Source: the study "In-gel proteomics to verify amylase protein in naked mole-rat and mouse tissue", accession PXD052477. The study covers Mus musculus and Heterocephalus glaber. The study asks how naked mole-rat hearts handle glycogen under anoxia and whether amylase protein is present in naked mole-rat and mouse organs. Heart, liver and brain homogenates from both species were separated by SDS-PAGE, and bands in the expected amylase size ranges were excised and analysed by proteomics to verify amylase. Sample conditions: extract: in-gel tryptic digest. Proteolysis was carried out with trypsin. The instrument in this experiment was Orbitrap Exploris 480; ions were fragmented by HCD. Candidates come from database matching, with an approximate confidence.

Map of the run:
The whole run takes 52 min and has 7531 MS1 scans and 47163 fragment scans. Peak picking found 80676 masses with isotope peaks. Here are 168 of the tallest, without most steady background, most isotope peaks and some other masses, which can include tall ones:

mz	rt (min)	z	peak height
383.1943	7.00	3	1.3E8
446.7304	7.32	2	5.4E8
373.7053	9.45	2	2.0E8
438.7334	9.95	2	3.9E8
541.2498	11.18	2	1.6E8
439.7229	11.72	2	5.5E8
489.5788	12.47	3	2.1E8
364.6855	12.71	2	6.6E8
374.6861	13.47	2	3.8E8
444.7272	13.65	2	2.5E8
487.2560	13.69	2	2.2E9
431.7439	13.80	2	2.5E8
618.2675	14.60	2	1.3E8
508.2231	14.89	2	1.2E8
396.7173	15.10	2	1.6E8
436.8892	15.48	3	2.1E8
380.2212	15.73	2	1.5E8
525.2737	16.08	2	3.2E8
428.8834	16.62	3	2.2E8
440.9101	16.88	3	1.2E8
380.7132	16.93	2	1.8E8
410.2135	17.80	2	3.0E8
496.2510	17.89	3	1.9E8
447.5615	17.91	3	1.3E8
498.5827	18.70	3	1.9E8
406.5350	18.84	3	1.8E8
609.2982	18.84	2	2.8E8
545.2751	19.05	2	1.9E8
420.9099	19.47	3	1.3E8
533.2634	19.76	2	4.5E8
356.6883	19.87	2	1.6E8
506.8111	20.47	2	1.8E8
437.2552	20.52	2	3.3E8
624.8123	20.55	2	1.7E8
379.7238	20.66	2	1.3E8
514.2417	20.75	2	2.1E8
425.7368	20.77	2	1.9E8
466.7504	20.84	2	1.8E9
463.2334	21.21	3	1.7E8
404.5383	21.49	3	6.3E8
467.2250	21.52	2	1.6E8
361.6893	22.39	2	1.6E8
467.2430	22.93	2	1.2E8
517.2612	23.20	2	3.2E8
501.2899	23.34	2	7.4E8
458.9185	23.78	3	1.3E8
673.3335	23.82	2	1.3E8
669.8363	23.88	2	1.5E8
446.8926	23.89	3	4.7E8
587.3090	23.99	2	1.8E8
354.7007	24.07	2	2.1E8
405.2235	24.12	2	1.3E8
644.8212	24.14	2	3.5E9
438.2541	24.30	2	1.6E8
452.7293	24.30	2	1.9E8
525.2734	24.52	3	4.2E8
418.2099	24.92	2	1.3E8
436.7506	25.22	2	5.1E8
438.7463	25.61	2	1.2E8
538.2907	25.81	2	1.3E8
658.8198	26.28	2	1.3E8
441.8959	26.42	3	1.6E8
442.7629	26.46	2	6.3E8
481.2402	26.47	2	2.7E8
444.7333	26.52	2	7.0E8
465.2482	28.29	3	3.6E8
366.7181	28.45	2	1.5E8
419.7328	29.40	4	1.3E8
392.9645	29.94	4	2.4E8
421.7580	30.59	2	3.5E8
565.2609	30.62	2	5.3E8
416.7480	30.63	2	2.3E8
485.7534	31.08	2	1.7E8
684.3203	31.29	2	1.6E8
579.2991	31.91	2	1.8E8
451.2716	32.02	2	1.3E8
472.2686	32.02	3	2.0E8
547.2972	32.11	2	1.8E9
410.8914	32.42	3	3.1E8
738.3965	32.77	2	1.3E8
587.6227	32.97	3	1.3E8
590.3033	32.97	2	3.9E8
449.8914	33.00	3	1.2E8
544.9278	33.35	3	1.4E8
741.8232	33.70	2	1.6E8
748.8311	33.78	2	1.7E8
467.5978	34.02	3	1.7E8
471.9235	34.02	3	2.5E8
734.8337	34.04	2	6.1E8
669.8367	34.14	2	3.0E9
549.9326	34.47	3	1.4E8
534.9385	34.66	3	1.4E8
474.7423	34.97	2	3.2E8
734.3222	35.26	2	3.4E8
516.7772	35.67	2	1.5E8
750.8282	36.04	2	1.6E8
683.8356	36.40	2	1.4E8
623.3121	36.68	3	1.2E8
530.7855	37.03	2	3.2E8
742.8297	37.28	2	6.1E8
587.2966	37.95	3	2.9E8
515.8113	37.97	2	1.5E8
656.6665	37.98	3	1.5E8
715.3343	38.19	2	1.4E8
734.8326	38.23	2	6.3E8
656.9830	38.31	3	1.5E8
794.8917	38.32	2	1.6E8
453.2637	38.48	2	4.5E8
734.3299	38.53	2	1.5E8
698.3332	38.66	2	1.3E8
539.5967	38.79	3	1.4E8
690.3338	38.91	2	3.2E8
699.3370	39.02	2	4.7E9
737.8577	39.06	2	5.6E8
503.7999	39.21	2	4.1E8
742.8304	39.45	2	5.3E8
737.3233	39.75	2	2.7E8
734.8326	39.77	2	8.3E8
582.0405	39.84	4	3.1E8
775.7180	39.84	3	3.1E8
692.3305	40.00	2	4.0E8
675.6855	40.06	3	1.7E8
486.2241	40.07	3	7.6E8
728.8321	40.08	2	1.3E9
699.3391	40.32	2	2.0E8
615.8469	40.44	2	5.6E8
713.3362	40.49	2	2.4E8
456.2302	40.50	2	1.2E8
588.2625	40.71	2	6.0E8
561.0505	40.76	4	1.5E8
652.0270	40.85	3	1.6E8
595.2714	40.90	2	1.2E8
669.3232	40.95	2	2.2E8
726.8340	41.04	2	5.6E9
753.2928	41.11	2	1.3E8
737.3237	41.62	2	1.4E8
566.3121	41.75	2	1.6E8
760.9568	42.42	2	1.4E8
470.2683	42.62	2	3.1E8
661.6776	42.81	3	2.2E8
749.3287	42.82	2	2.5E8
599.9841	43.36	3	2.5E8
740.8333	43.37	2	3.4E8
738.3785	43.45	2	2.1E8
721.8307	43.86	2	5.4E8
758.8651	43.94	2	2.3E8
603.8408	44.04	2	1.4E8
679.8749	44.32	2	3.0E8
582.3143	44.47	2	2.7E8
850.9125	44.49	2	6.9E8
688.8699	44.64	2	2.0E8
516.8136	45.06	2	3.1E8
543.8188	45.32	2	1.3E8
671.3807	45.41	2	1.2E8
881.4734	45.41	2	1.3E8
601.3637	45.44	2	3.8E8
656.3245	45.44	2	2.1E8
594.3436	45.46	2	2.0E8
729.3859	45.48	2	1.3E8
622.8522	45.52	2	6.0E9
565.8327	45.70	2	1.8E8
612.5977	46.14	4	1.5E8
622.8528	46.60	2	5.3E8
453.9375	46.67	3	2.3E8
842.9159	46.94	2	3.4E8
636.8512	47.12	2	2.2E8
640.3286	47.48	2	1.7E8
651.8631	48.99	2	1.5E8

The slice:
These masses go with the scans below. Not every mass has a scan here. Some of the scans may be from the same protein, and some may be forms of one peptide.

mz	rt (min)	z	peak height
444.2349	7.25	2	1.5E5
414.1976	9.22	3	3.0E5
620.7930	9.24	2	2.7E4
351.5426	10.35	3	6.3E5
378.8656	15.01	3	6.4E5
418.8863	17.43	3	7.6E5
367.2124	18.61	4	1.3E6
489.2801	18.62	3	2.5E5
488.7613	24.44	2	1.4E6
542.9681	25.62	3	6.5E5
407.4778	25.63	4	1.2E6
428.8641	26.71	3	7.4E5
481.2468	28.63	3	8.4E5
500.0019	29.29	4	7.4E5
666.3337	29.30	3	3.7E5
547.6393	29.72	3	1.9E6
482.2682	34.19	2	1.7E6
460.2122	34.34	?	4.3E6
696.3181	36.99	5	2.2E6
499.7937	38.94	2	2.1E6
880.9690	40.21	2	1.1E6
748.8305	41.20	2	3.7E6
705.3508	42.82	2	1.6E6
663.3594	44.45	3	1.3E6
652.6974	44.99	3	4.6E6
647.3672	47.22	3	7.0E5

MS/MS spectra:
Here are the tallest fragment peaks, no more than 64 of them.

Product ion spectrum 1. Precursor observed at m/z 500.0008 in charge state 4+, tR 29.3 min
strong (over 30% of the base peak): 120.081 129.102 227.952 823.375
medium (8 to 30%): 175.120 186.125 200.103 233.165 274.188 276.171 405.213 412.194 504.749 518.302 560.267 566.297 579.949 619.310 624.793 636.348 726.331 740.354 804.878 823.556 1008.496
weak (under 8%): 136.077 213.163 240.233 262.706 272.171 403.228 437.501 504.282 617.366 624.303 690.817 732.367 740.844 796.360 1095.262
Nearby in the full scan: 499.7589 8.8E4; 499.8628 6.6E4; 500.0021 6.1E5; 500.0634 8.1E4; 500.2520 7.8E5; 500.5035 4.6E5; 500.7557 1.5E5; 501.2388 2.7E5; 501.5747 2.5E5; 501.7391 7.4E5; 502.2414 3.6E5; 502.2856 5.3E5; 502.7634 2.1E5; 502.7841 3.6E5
Marked peaks: 120.081 (imm. F), 136.077 (imm. Y), 175.120 (y1), 186.125 (b3-H2O++), 233.165 (a2), 274.188 (y2), 276.171 (int(FK)), 403.228 (y3), 405.213 (int(FKE)), 412.194 (y6++), 504.282 (int(FKEV)), 504.749 (y8++), 518.302 (b4), 560.267 (y9-H2O++), 566.297 (y4), 617.366 (b5), 624.303 (y10-H2O++), 624.793 (y10-NH3++), 636.348 (b11++), 690.817 (y11++), 726.331 (y5), 740.354 (y12++), 796.360 (y13-NH3++), 804.878 (y13++), 823.375 (y6), 1008.496 (y8)
Putative peptide: LFKEVDQEGKPC[+57.0215]YEVR [secure, 99%]
Source protein: Dipeptidyl peptidase 3 (DPP3, A0A0P6JC08, Heterocephalus glaber)

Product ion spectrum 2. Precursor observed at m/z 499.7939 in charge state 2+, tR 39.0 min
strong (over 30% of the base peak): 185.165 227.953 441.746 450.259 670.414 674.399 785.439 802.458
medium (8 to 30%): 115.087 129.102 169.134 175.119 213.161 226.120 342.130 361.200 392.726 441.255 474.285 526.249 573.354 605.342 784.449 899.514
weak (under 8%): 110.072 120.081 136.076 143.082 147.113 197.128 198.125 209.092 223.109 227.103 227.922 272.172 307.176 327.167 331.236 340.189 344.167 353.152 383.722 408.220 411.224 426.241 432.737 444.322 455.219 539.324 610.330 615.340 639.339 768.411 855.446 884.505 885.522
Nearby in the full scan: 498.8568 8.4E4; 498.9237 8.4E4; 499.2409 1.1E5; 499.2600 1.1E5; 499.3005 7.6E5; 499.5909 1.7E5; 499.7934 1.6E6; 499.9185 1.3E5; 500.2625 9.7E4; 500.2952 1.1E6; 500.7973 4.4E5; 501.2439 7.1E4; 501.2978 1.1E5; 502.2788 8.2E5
Marked peaks: 169.134 (a2), 175.119 (y1), 185.165 (int(VL-CO)), 197.128 (b2), 198.125 (int(PQ-CO)), 213.161 (int(VL)), 226.120 (int(PQ)), 307.176 (b3-H2O), 327.167 (int(PQT)), 344.167 (y2-NH3), 361.200 (y2), 392.726 (y6-H2O++), 408.220 (b4-H2O), 426.241 (b4), 441.255 (y7-H2O++), 441.746 (y7-NH3++), 450.259 (y7++), 474.285 (y3), 539.324 (int(PQTVL)), 573.354 (y4), 674.399 (y5), 784.449 (y6-H2O), 785.439 (y6-NH3), 802.458 (y6), 899.514 (y7)
Putative peptide: VPQTVLWR [secure, 99%]
Source protein: glucuronosyltransferase (LOC101707823, A0AAX6QPJ7, Heterocephalus glaber)

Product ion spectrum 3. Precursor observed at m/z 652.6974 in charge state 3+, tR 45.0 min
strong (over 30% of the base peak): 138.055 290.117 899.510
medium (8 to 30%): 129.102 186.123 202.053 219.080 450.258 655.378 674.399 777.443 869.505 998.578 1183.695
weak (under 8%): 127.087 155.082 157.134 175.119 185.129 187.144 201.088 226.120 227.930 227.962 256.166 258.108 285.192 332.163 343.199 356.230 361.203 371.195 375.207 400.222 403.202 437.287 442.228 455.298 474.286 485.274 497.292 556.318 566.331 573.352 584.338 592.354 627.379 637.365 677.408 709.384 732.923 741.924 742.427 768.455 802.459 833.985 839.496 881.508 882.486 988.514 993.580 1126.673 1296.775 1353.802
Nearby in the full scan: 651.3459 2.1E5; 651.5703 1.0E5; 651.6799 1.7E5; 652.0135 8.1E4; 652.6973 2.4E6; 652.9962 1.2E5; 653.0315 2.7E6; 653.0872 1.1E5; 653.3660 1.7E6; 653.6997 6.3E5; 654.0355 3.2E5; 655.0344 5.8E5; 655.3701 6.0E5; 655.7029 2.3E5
Against scan 2, this peptide measures about 957.50 Da heavier. The peaks in common include that scan's y1, y3, y4, y5, y6, y7 and y7++.
Marked peaks: 155.082 (b2-CH4SO), 157.134 (int(AI-CO)), 175.119 (y1), 185.129 (int(AI)), 186.123 (int(GK)), 201.088 (int(AE)), 219.080 (b2), 226.120 (b3-CH4SO), 256.166 (int(AIA)), 258.108 (int(AEG)), 285.192 (int(GKV)), 290.117 (b3), 332.163 (int(M[+15.9949]AI)), 356.230 (int(GLGK)), 371.195 (int(IAEG)), 375.207 (a4), 403.202 (b4), 450.258 (y7++), 474.286 (y3), 573.352 (y4), 592.354 (y10++), 674.399 (y5), 677.408 (y12++), 709.384 (b8-CH4SO), 732.923 (y13-H2O++), 741.924 (y13++), 742.427 (y13++ M+1), 777.443 (y14++), 802.459 (y6), 833.985 (y15++), 869.505 (y16++), 881.508 (y7-H2O), 882.486 (y7-NH3), 899.510 (y7), 993.580 (b11-CH4SO), 998.578 (y8), 1126.673 (y9), 1183.695 (y10), 1296.775 (y11), 1353.802 (y12)
Putative peptide: AM[+15.9949]AIAEGLGKVPQTVLWR [secure, 99%]
Source protein: glucuronosyltransferase (LOC101707823, A0AAX6QPJ7, Heterocephalus glaber)

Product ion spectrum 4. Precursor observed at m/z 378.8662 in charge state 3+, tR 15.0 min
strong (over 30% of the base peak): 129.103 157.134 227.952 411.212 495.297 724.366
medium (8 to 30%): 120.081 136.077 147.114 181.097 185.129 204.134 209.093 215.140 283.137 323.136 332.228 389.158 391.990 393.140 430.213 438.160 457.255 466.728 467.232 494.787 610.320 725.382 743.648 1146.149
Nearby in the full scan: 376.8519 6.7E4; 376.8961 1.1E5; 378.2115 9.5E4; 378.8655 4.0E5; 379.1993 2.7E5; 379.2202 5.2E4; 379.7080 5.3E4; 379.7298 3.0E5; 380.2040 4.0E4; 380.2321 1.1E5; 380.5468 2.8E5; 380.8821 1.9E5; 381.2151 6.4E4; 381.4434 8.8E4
Marked peaks: 129.103 (y1-H2O), 136.077 (imm. Y), 147.114 (y1), 157.134 (a2), 185.129 (b2), 204.134 (y2), 332.228 (y3), 393.140 (int(NDY)), 411.212 (y7++), 466.728 (y8-H2O++), 467.232 (y8-H2O++ M+1), 495.297 (y4), 610.320 (y5), 724.366 (y6)
Putative peptide: AIEPNDYKGK [secure, 99%]
Source protein: Gamma-glutamylcyclotransferase (GW7_21725, G5BRM8, Heterocephalus glaber)

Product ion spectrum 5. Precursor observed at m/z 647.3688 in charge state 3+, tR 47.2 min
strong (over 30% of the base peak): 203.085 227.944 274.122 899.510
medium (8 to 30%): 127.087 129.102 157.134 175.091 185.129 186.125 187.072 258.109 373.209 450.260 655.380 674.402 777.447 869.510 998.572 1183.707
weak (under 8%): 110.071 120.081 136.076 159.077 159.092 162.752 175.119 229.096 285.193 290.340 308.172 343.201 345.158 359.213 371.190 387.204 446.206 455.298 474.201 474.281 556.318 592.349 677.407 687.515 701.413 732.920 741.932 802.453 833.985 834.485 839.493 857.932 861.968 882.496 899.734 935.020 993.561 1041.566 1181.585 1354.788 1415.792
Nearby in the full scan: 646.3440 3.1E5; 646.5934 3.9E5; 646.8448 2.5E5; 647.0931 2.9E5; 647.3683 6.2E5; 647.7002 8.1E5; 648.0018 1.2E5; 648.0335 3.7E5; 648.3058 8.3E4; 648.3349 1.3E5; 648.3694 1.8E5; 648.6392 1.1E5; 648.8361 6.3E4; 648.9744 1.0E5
Relative to scan 3, this peptide measures about 15.99 Da lighter. Shared peaks include scan 3's y8, y10, y10++, y12++, y13++, y14++, y15++ and y16++.
Marked peaks: 157.134 (int(AI-CO)), 159.077 (int(EG-CO)), 159.092 (imm. W), 175.091 (a2), 175.119 (y1), 185.129 (int(AI)), 186.125 (int(GK)), 187.072 (int(EG)), 203.085 (b2), 258.109 (int(AEG)), 274.122 (b3), 285.193 (int(GKV)), 359.213 (a4), 371.190 (int(IAEG)), 387.204 (b4), 450.260 (y7++), 474.281 (y3), 556.318 (y4-NH3), 592.349 (y10++), 674.402 (y5), 677.407 (y12++), 732.920 (y13-H2O++), 741.932 (y13++), 777.447 (y14++), 802.453 (y6), 833.985 (y15++), 834.485 (y15++ M+1), 869.510 (y16++), 882.496 (y7-NH3), 899.510 (y7), 935.020 (y17++), 998.572 (y8), 1041.566 (b11), 1183.707 (y10)
Putative peptide: AMAIAEGLGKVPQTVLWR [secure, 99%]
Source protein: glucuronosyltransferase (LOC101707823, A0AAX6QPJ7, Heterocephalus glaber)

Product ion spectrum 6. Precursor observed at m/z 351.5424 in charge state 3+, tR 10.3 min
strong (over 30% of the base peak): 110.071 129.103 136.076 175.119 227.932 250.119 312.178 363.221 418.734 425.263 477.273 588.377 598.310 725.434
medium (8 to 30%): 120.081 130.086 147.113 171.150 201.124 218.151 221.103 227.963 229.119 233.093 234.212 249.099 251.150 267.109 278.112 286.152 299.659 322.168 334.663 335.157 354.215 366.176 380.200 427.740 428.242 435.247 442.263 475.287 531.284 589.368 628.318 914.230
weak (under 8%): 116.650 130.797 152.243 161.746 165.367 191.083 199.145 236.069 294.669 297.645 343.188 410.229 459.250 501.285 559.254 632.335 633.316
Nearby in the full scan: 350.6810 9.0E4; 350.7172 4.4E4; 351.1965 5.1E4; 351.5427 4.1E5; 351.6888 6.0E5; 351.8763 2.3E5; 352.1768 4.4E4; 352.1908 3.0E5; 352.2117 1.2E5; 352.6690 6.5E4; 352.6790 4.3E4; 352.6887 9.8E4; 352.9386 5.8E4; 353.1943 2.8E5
Marked peaks: 110.071 (imm. H), 129.103 (y1-H2O), 130.086 (y1-NH3), 147.113 (y1), 171.150 (a2), 199.145 (b2), 201.124 (y2-NH3), 218.151 (y2), 354.215 (y6-H2O++), 363.221 (y6++), 366.176 (int(VEH)), 418.734 (y7-H2O++), 427.740 (y7++), 475.287 (y4), 477.273 (y8++), 588.377 (y5), 725.434 (y6)
Putative peptide: VVEHLEKAK [secure, 99%]
Source protein: Dipeptidyl peptidase 3 (DPP3, A0A0P6JC08, Heterocephalus glaber)

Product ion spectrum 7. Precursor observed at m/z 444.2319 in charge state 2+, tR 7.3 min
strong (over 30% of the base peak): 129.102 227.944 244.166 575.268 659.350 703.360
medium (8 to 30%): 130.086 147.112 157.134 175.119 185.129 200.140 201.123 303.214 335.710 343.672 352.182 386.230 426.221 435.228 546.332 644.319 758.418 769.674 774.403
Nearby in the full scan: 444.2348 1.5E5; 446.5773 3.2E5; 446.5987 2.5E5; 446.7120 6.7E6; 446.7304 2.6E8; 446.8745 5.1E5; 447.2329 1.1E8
Marked peaks: -
Putative peptide: unknown

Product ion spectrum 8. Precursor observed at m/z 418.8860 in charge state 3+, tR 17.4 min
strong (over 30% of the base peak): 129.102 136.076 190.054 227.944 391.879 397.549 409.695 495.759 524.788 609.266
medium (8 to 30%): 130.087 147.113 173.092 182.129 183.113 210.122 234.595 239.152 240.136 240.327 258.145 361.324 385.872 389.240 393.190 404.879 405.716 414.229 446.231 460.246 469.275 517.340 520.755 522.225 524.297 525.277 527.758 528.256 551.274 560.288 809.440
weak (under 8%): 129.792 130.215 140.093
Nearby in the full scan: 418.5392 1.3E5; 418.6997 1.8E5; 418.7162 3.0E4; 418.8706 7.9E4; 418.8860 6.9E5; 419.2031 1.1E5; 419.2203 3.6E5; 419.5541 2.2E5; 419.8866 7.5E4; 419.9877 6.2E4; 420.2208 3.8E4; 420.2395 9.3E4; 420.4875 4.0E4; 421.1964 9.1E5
Marked peaks: 129.102 (y1-H2O), 130.087 (y1-NH3), 136.076 (imm. Y), 147.113 (y1), 190.054 (b1), 258.145 (y2-H2O), 389.240 (y3), 469.275 (y7++), 517.340 (y4), 524.297 (y8-H2O++), 524.788 (y8-NH3++), 609.266 (b4), 809.440 (y6)
Putative peptide: [+42.0106]-M[+15.9949]QKYEKLEK [secure, 99%]
Source protein: Cyclin-dependent kinase 5 (Cdk5, P49615, Mus musculus)

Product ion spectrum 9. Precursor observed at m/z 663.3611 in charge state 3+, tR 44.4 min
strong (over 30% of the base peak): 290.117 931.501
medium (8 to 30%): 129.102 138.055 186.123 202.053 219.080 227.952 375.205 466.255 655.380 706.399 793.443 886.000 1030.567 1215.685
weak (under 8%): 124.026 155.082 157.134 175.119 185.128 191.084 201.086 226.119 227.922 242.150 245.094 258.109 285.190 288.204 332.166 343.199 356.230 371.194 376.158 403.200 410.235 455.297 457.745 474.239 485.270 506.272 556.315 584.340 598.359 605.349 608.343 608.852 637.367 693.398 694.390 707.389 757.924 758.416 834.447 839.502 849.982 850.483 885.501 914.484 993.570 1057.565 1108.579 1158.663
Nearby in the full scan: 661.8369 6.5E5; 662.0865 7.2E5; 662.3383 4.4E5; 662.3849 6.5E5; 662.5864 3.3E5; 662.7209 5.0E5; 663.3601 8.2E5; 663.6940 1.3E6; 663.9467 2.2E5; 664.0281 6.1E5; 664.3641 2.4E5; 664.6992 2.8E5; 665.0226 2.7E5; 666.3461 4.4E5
Against scan 3, this peptide measures about 31.99 Da heavier. Recurring here: that scan's b2, b3, b4 and y1. Moved by the same mass, divided by the ion's charge: that scan's y3 to 506.272, y6 to 834.447, y7 to 931.501, y7++ to 466.255, y8 to 1030.567.
Marked peaks: 155.082 (b2-CH4SO), 157.134 (int(AI-CO)), 175.119 (y1), 185.128 (int(AI)), 186.123 (int(GK)), 191.084 (a2), 201.086 (int(AE)), 219.080 (b2), 226.119 (b3-CH4SO), 258.109 (int(AEG)), 285.190 (int(GKV)), 290.117 (b3), 332.166 (int(M[+15.9949]AI)), 356.230 (int(GLGK)), 371.194 (int(IAEG)), 375.205 (a4), 376.158 (y2-NH3), 403.200 (b4), 457.745 (y7-NH3++), 466.255 (y7++), 474.239 (b5), 506.272 (y3), 608.343 (y10++), 693.398 (y12++), 757.924 (y13++), 793.443 (y14++), 834.447 (y6), 849.982 (y15++), 850.483 (y15++ M+1), 885.501 (y16++), 886.000 (y16++ M+1), 931.501 (y7), 993.570 (b11-CH4SO), 1030.567 (y8), 1057.565 (b11), 1158.663 (y9), 1215.685 (y10)
Putative peptide: AM[+15.9949]AIAEGLGKVPQTVLW[+31.9898]R [probable, 90%]
Source protein: glucuronosyltransferase (LOC101707823, A0AAX6QPJ7, Heterocephalus glaber)

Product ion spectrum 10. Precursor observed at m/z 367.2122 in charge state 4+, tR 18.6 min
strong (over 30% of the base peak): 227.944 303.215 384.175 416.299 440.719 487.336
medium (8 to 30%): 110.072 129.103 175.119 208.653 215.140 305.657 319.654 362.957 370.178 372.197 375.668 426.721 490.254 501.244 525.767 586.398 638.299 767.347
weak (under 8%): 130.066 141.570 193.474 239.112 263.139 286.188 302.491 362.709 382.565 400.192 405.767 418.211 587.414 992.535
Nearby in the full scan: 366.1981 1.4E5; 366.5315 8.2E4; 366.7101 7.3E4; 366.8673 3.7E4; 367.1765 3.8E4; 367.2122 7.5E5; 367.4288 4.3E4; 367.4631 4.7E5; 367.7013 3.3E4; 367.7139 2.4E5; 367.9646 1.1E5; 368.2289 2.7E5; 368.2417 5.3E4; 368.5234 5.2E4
Marked peaks: 110.072 (imm. H), 175.119 (y1), 208.653 (y3++), 239.112 (int(TH)), 286.188 (y2-NH3), 303.215 (y2), 319.654 (b5++), 362.709 (precursor-H2O++++), 362.957 (precursor-NH3++++), 372.197 (a3), 375.668 (b6-NH3++), 384.175 (b6++), 400.192 (b3), 405.767 (y7-H2O++), 416.299 (y3), 440.719 (b7++), 487.336 (y4), 490.254 (b8++), 501.244 (b4), 525.767 (b9++), 586.398 (y5), 638.299 (b5), 767.347 (b6)
Putative peptide: NRETHEIVALKR [secure, 99%]
Source protein: Cyclin-dependent kinase 5 (Cdk5, P49615, Mus musculus)

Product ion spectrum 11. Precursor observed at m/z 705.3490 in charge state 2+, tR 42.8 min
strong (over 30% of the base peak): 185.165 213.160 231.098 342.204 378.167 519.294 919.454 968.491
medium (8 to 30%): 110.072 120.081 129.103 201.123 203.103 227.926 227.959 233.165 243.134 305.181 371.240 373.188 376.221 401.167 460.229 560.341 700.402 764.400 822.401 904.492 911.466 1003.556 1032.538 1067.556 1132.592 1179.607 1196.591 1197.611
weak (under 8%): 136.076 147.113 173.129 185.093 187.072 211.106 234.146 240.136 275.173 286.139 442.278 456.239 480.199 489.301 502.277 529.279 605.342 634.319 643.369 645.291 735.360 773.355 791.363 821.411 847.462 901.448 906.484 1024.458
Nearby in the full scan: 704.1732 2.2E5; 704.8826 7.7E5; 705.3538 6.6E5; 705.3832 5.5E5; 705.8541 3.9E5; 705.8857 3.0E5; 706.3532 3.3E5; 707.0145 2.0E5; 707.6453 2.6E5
Marked peaks: 120.081 (imm. F), 129.103 (y1-H2O), 147.113 (y1), 185.093 (int(PS)), 203.103 (a2), 231.098 (b2), 275.173 (y2), 286.139 (int(PST)), 373.188 (int(PFQ)), 378.167 (b3), 401.167 (int(PSTD)), 460.229 (y8++), 519.294 (y4), 634.319 (y5), 645.291 (int(PSTDPF)), 822.401 (y7), 901.448 (y8-H2O), 919.454 (y8), 1032.538 (y9), 1179.607 (y10)
Putative peptide: TEFIPSTDPFQK [secure, 99%]
Source protein: Coiled-coil domain-containing protein 134 (CCDC134, A0A0N8ETL8, Heterocephalus glaber)
Apparently also in the isolation window: VLEVGFGM[+15.9949]AIAASK (2+, m/z 704.88): 213.160 (b2), 234.146 (y2), 305.181 (y3), 342.204 (b3), 376.221 (y4), 489.301 (y5), 560.341 (y6), 764.400 (y8), 911.466 (y9), 968.491 (y10), 1067.556 (y11)

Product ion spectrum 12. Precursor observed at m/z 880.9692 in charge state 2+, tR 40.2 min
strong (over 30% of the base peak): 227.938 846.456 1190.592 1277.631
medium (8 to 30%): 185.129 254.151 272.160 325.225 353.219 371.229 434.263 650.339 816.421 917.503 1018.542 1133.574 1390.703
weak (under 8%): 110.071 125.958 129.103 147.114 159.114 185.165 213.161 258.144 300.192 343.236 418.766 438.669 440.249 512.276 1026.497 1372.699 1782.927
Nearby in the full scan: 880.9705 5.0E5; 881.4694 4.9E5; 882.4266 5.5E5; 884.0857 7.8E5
Marked peaks: 129.103 (y1-H2O), 147.114 (y1), 185.129 (b2), 185.165 (int(VL-CO)), 213.161 (int(VL)), 254.151 (b3-H2O), 258.144 (int(ASV)), 272.160 (b3), 300.192 (int(SVL)), 343.236 (a4), 353.219 (b4-H2O), 371.229 (b4), 434.263 (y4), 512.276 (int(PVSEV)), 650.339 (y6), 846.456 (y8), 917.503 (y9), 1018.542 (y10), 1133.574 (y11), 1190.592 (y12), 1277.631 (y13), 1372.699 (y14-H2O), 1390.703 (y14)
Putative peptide: LASVLSGDTAPVSEVTSK [secure, 99%]
Source protein: Dipeptidyl peptidase 3 (DPP3, A0A0P6JC08, Heterocephalus glaber)

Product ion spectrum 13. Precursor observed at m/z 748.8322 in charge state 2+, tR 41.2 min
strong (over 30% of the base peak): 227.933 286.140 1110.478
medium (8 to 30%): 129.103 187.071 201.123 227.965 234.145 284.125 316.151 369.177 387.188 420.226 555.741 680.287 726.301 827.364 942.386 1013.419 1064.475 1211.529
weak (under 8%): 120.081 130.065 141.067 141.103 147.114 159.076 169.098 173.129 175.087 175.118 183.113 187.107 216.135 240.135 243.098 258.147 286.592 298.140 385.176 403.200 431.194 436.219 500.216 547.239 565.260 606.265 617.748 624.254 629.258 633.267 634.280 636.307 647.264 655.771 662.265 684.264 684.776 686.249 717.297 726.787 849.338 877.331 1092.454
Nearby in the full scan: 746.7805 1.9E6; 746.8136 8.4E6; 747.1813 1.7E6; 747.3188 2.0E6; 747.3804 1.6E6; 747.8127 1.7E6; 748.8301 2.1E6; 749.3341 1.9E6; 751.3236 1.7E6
Marked peaks: -
Putative peptide: no reliable match

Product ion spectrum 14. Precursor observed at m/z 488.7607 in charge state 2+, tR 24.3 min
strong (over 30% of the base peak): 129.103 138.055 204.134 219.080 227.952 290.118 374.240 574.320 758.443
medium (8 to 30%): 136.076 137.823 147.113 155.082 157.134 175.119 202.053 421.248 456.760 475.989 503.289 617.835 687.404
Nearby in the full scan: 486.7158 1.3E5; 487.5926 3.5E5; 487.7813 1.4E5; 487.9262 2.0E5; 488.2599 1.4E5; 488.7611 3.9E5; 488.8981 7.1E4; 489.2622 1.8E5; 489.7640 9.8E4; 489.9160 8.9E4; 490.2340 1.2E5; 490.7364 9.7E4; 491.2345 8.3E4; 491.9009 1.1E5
Compared with scan 3, this peptide measures about 979.56 Da lighter. Shared peaks include that scan's b2 and b3. Moved by the same mass: scan 3's y9 to 147.113 (y1 here), y10 to 204.134 (y2 here), y12 to 374.240 (y4 here).
Marked peaks: 129.103 (y1-H2O), 147.113 (y1), 155.082 (b2-CH4SO), 204.134 (y2), 219.080 (b2), 290.118 (b3), 374.240 (y4), 456.760 (precursor-CH4SO++), 503.289 (y5), 574.320 (y6), 687.404 (y7), 758.443 (y8)
Putative peptide: AM[+15.9949]AIAEGLGK [secure, 99%]
Source protein: glucuronosyltransferase (LOC101707823, A0AAX6QPJ7, Heterocephalus glaber)

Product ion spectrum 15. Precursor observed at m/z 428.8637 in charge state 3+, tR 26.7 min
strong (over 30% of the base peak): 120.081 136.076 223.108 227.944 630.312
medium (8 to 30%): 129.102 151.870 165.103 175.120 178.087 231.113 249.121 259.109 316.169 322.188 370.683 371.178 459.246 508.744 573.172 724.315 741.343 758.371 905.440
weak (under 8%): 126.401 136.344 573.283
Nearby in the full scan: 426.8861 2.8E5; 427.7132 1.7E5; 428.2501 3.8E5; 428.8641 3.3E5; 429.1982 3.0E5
Marked peaks: 120.081 (imm. F), 136.076 (imm. Y), 175.120 (y1), 223.108 (a2), 322.188 (y2), 371.178 (y6-NH3++), 459.246 (y3), 508.744 (y8-H2O++), 630.312 (y5), 741.343 (y6-NH3), 758.371 (y6), 905.440 (y7)
Putative peptide: SYEFQGNHFR [secure, 99%]
Source protein: Dipeptidyl peptidase 3 (DPP3, A0A0P6JC08, Heterocephalus glaber)

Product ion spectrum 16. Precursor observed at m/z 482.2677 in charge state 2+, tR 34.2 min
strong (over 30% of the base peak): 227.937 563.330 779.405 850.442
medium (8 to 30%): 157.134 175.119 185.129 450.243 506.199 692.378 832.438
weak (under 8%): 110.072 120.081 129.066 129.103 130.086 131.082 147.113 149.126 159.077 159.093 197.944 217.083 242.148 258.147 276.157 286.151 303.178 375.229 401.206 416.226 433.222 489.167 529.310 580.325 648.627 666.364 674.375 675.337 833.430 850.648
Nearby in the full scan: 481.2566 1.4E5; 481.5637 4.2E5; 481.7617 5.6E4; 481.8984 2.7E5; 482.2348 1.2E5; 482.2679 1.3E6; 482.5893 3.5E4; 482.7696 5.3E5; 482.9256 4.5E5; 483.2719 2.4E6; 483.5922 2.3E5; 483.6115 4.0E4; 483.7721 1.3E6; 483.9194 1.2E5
Marked peaks: 120.081 (imm. F), 131.082 (int(AS-CO)), 157.134 (a2), 159.077 (int(AS)), 175.119 (y1), 185.129 (b2), 217.083 (int(SE)), 286.151 (y2-NH3), 303.178 (y2), 401.206 (b4), 433.222 (y3-NH3), 450.243 (y3), 563.330 (y4), 692.378 (y5), 779.405 (y6), 832.438 (y7-H2O), 833.430 (y7-NH3), 850.442 (y7)
Putative peptide: IASELFQR [probable, 90%] or LASELFQR [outside chance, 10%]
Leucine and isoleucine cannot be told apart here.
Source protein: glucuronosyltransferase (LOC101707823, A0AAX6QPJ7, Heterocephalus glaber)

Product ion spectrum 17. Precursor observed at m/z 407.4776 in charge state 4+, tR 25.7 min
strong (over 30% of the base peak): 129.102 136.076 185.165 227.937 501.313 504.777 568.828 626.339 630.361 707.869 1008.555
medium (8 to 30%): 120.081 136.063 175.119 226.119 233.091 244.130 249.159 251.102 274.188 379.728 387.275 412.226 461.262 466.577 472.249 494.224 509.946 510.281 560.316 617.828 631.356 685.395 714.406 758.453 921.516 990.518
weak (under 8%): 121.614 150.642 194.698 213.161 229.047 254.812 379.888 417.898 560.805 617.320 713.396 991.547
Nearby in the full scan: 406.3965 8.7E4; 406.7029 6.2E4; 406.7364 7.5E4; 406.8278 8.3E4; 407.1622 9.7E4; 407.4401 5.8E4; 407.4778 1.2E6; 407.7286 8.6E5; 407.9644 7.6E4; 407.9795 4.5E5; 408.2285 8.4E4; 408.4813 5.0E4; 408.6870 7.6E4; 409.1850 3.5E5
Marked peaks: 136.076 (imm. Y), 175.119 (y1), 185.165 (a2), 213.161 (b2), 233.091 (int(SY-H2O)), 244.130 (int(DK)), 251.102 (int(SY)), 274.188 (y2), 379.728 (y6++), 387.275 (y3), 417.898 (y10+++), 461.262 (y7++), 472.249 (y11+++), 494.224 (int(YDKS)), 501.313 (y4), 504.777 (y8++), 509.946 (y12+++), 510.281 (y12+++ M+1), 560.316 (y9-NH3++), 568.828 (y9++), 617.828 (y10-NH3++), 626.339 (y10++), 630.361 (y5), 707.869 (y11++), 758.453 (y6), 921.516 (y7), 1008.555 (y8)
Putative peptide: VIYDKSYKENIVR [secure, 99%]
Source protein: a variant or close relative of glucuronosyltransferase (LOC101707823, A0AAX6QPJ7, Heterocephalus glaber)

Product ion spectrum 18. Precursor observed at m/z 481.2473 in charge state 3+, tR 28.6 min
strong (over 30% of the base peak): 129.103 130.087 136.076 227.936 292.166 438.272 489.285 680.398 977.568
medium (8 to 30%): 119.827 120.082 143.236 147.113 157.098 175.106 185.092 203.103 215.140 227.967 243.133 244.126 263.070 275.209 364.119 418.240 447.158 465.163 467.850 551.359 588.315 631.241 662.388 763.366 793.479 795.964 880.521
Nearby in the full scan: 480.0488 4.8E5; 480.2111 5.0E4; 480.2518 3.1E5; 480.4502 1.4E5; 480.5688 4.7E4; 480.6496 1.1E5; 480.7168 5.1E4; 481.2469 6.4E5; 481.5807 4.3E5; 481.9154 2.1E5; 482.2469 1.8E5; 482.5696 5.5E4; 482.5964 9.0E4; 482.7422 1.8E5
Marked peaks: 129.103 (y1-H2O), 130.087 (y1-NH3), 136.076 (imm. Y), 147.113 (y1), 175.106 (a2), 185.092 (b2-H2O), 203.103 (b2), 215.140 (int(LE-CO)), 243.133 (int(LE)), 263.070 (int(M[+15.9949]D)), 275.209 (y2), 292.166 (int(YK)), 364.119 (int(TM[+15.9949]D)), 438.272 (y3), 447.158 (b4-H2O), 465.163 (b4), 489.285 (y8++), 551.359 (y4), 631.241 (b6-H2O), 662.388 (y5-H2O), 680.398 (y5), 793.479 (y6), 880.521 (y7), 977.568 (y8)
Putative peptide: TTM[+15.9949]DPSLEIYKK [secure, 99%]
Source protein: Coiled-coil domain-containing protein 134 (CCDC134, A0A0N8ETL8, Heterocephalus glaber)

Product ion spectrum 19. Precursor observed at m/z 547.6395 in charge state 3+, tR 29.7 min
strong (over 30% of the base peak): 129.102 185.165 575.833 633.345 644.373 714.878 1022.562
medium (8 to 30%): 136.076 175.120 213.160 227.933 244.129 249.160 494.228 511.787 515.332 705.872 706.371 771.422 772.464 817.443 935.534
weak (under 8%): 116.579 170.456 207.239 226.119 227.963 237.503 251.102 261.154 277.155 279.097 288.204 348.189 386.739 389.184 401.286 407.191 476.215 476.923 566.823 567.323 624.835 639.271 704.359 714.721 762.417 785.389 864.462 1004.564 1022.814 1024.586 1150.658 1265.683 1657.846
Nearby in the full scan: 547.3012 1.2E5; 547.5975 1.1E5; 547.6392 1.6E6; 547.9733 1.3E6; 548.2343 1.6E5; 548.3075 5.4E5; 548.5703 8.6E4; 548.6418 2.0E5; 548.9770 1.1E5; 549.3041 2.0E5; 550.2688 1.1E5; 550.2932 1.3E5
Marked peaks: 136.076 (imm. Y), 175.120 (y1), 185.165 (a2), 213.160 (b2), 244.129 (int(DK)), 249.160 (int(IY-CO)), 251.102 (int(SY)), 277.155 (int(IY)), 279.097 (int(YD)), 288.204 (y2), 386.739 (y6++), 401.286 (y3), 407.191 (int(YDK)), 476.923 (y11+++), 494.228 (int(YDKS)), 511.787 (y8++), 515.332 (y4), 566.823 (y9-H2O++), 567.323 (y9-NH3++), 575.833 (y9++), 624.835 (y10-NH3++), 633.345 (y10++), 644.373 (y5), 705.872 (y11-H2O++), 706.371 (b6), 714.878 (y11++), 762.417 (y12-H2O++), 771.422 (y12++), 772.464 (y6), 935.534 (y7), 1004.564 (y8-H2O), 1022.562 (y8), 1150.658 (y9), 1265.683 (y10)
Putative peptide: VIYDKSYKENILR [secure, 99%]
Source protein: glucuronosyltransferase (LOC101707823, A0AAX6QPJ7, Heterocephalus glaber)

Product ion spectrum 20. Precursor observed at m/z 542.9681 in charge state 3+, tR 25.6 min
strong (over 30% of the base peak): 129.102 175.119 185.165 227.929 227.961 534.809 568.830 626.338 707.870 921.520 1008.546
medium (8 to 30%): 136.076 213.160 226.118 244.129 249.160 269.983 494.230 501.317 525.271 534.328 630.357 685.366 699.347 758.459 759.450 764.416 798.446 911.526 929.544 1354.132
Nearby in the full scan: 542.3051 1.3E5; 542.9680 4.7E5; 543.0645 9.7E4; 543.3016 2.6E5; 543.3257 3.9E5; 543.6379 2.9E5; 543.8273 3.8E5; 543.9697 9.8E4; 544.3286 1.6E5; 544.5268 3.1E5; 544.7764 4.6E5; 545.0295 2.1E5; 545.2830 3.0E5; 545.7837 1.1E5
Same neutral mass as scan 17, in a different charge state and at about the same time. Recurring here: that scan's y4, y5, y6, y7, y8, y9++, y10++ and y11++.
Marked peaks: 136.076 (imm. Y), 175.119 (y1), 185.165 (a2), 213.160 (b2), 244.129 (int(DK)), 501.317 (y4), 568.830 (y9++), 626.338 (y10++), 630.357 (y5), 699.347 (y11-NH3++), 707.870 (y11++), 758.459 (y6), 764.416 (y12++), 921.520 (y7), 1008.546 (y8)
Putative peptide: VIYDKSYKENIVR [secure, 99%]
Source protein: a variant or close relative of glucuronosyltransferase (LOC101707823, A0AAX6QPJ7, Heterocephalus glaber)

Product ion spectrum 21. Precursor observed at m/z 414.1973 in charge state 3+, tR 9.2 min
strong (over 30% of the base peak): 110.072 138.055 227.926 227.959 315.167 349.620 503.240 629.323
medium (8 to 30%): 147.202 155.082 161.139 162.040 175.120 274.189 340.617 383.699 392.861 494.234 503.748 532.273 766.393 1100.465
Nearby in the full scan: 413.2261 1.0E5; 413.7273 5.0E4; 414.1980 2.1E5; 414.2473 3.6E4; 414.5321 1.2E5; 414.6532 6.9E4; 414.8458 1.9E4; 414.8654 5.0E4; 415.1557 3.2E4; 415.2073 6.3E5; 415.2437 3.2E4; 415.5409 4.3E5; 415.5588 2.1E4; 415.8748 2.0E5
Marked peaks: 110.072 (imm. H), 155.082 (b2-CH4SO), 175.120 (y1), 274.189 (y2), 315.167 (y5++), 383.699 (y6++), 503.240 (y8-NH3++), 532.273 (y4), 629.323 (y5), 766.393 (y6)
Putative peptide: AM[+15.9949]QQHPEEVR [secure, 99%]
Source protein: Dipeptidyl peptidase 3 (DPP3, A0A0P6JC08, Heterocephalus glaber)

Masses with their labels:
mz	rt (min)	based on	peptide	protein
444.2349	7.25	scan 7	unassigned	-
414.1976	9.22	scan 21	AM[+15.9949]QQHPEEVR	DPP3
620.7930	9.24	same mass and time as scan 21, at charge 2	AM[+15.9949]QQHPEEVR	DPP3
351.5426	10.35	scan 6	VVEHLEKAK	DPP3
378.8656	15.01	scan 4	AIEPNDYKGK	Gamma-glutamylcyclotransferase (G5BRM8)
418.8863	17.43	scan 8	[+42.0106]-M[+15.9949]QKYEKLEK	Cdk5
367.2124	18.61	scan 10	NRETHEIVALKR	Cdk5
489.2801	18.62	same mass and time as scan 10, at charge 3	NRETHEIVALKR	Cdk5
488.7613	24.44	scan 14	AM[+15.9949]AIAEGLGK	glucuronosyltransferase (A0AAX6QPJ7)
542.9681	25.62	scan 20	VIYDKSYKENIVR	a variant or close relative of glucuronosyltransferase (A0AAX6QPJ7)
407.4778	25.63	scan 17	VIYDKSYKENIVR	a variant or close relative of glucuronosyltransferase (A0AAX6QPJ7)
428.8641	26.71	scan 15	SYEFQGNHFR	DPP3
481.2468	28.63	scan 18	TTM[+15.9949]DPSLEIYKK	CCDC134
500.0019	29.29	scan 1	LFKEVDQEGKPC[+57.0215]YEVR	DPP3
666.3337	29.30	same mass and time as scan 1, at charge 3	LFKEVDQEGKPC[+57.0215]YEVR	DPP3
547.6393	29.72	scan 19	VIYDKSYKENILR	glucuronosyltransferase (A0AAX6QPJ7)
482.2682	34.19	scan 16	IASELFQR	glucuronosyltransferase (A0AAX6QPJ7)
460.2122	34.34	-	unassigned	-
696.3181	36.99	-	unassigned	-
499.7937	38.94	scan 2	VPQTVLWR	glucuronosyltransferase (A0AAX6QPJ7)
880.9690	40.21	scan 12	LASVLSGDTAPVSEVTSK	DPP3
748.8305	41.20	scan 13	unassigned	-
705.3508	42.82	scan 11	TEFIPSTDPFQK	CCDC134
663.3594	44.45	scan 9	AM[+15.9949]AIAEGLGKVPQTVLW[+31.9898]R	glucuronosyltransferase (A0AAX6QPJ7)
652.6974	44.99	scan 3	AM[+15.9949]AIAEGLGKVPQTVLWR	glucuronosyltransferase (A0AAX6QPJ7)
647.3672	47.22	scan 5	AMAIAEGLGKVPQTVLWR	glucuronosyltransferase (A0AAX6QPJ7)

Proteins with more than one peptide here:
- Scans 1, 6, 12, 15 and 21: 5 peptides of Dipeptidyl peptidase 3 (DPP3, A0A0P6JC08, Heterocephalus glaber). These scans cover residues 132-141, 200-233, 236-245 and 258-266 of its 737 residues.
- Scans 2, 3, 5, 9, 14, 16, 17, 19 and 20: 6 peptides of glucuronosyltransferase (LOC101707823, A0AAX6QPJ7, Heterocephalus glaber) or of its close relatives.
- Scans 8 and 10: 2 peptides of Cyclin-dependent kinase 5 (Cdk5, P49615, Mus musculus). These scans cover residues 1-9 and 23-34 of its 292 residues.
- Scans 11 and 18: 2 peptides of Coiled-coil domain-containing protein 134 (CCDC134, A0A0N8ETL8, Heterocephalus glaber). These scans cover residues 26-37 and 187-198 of its 229 residues.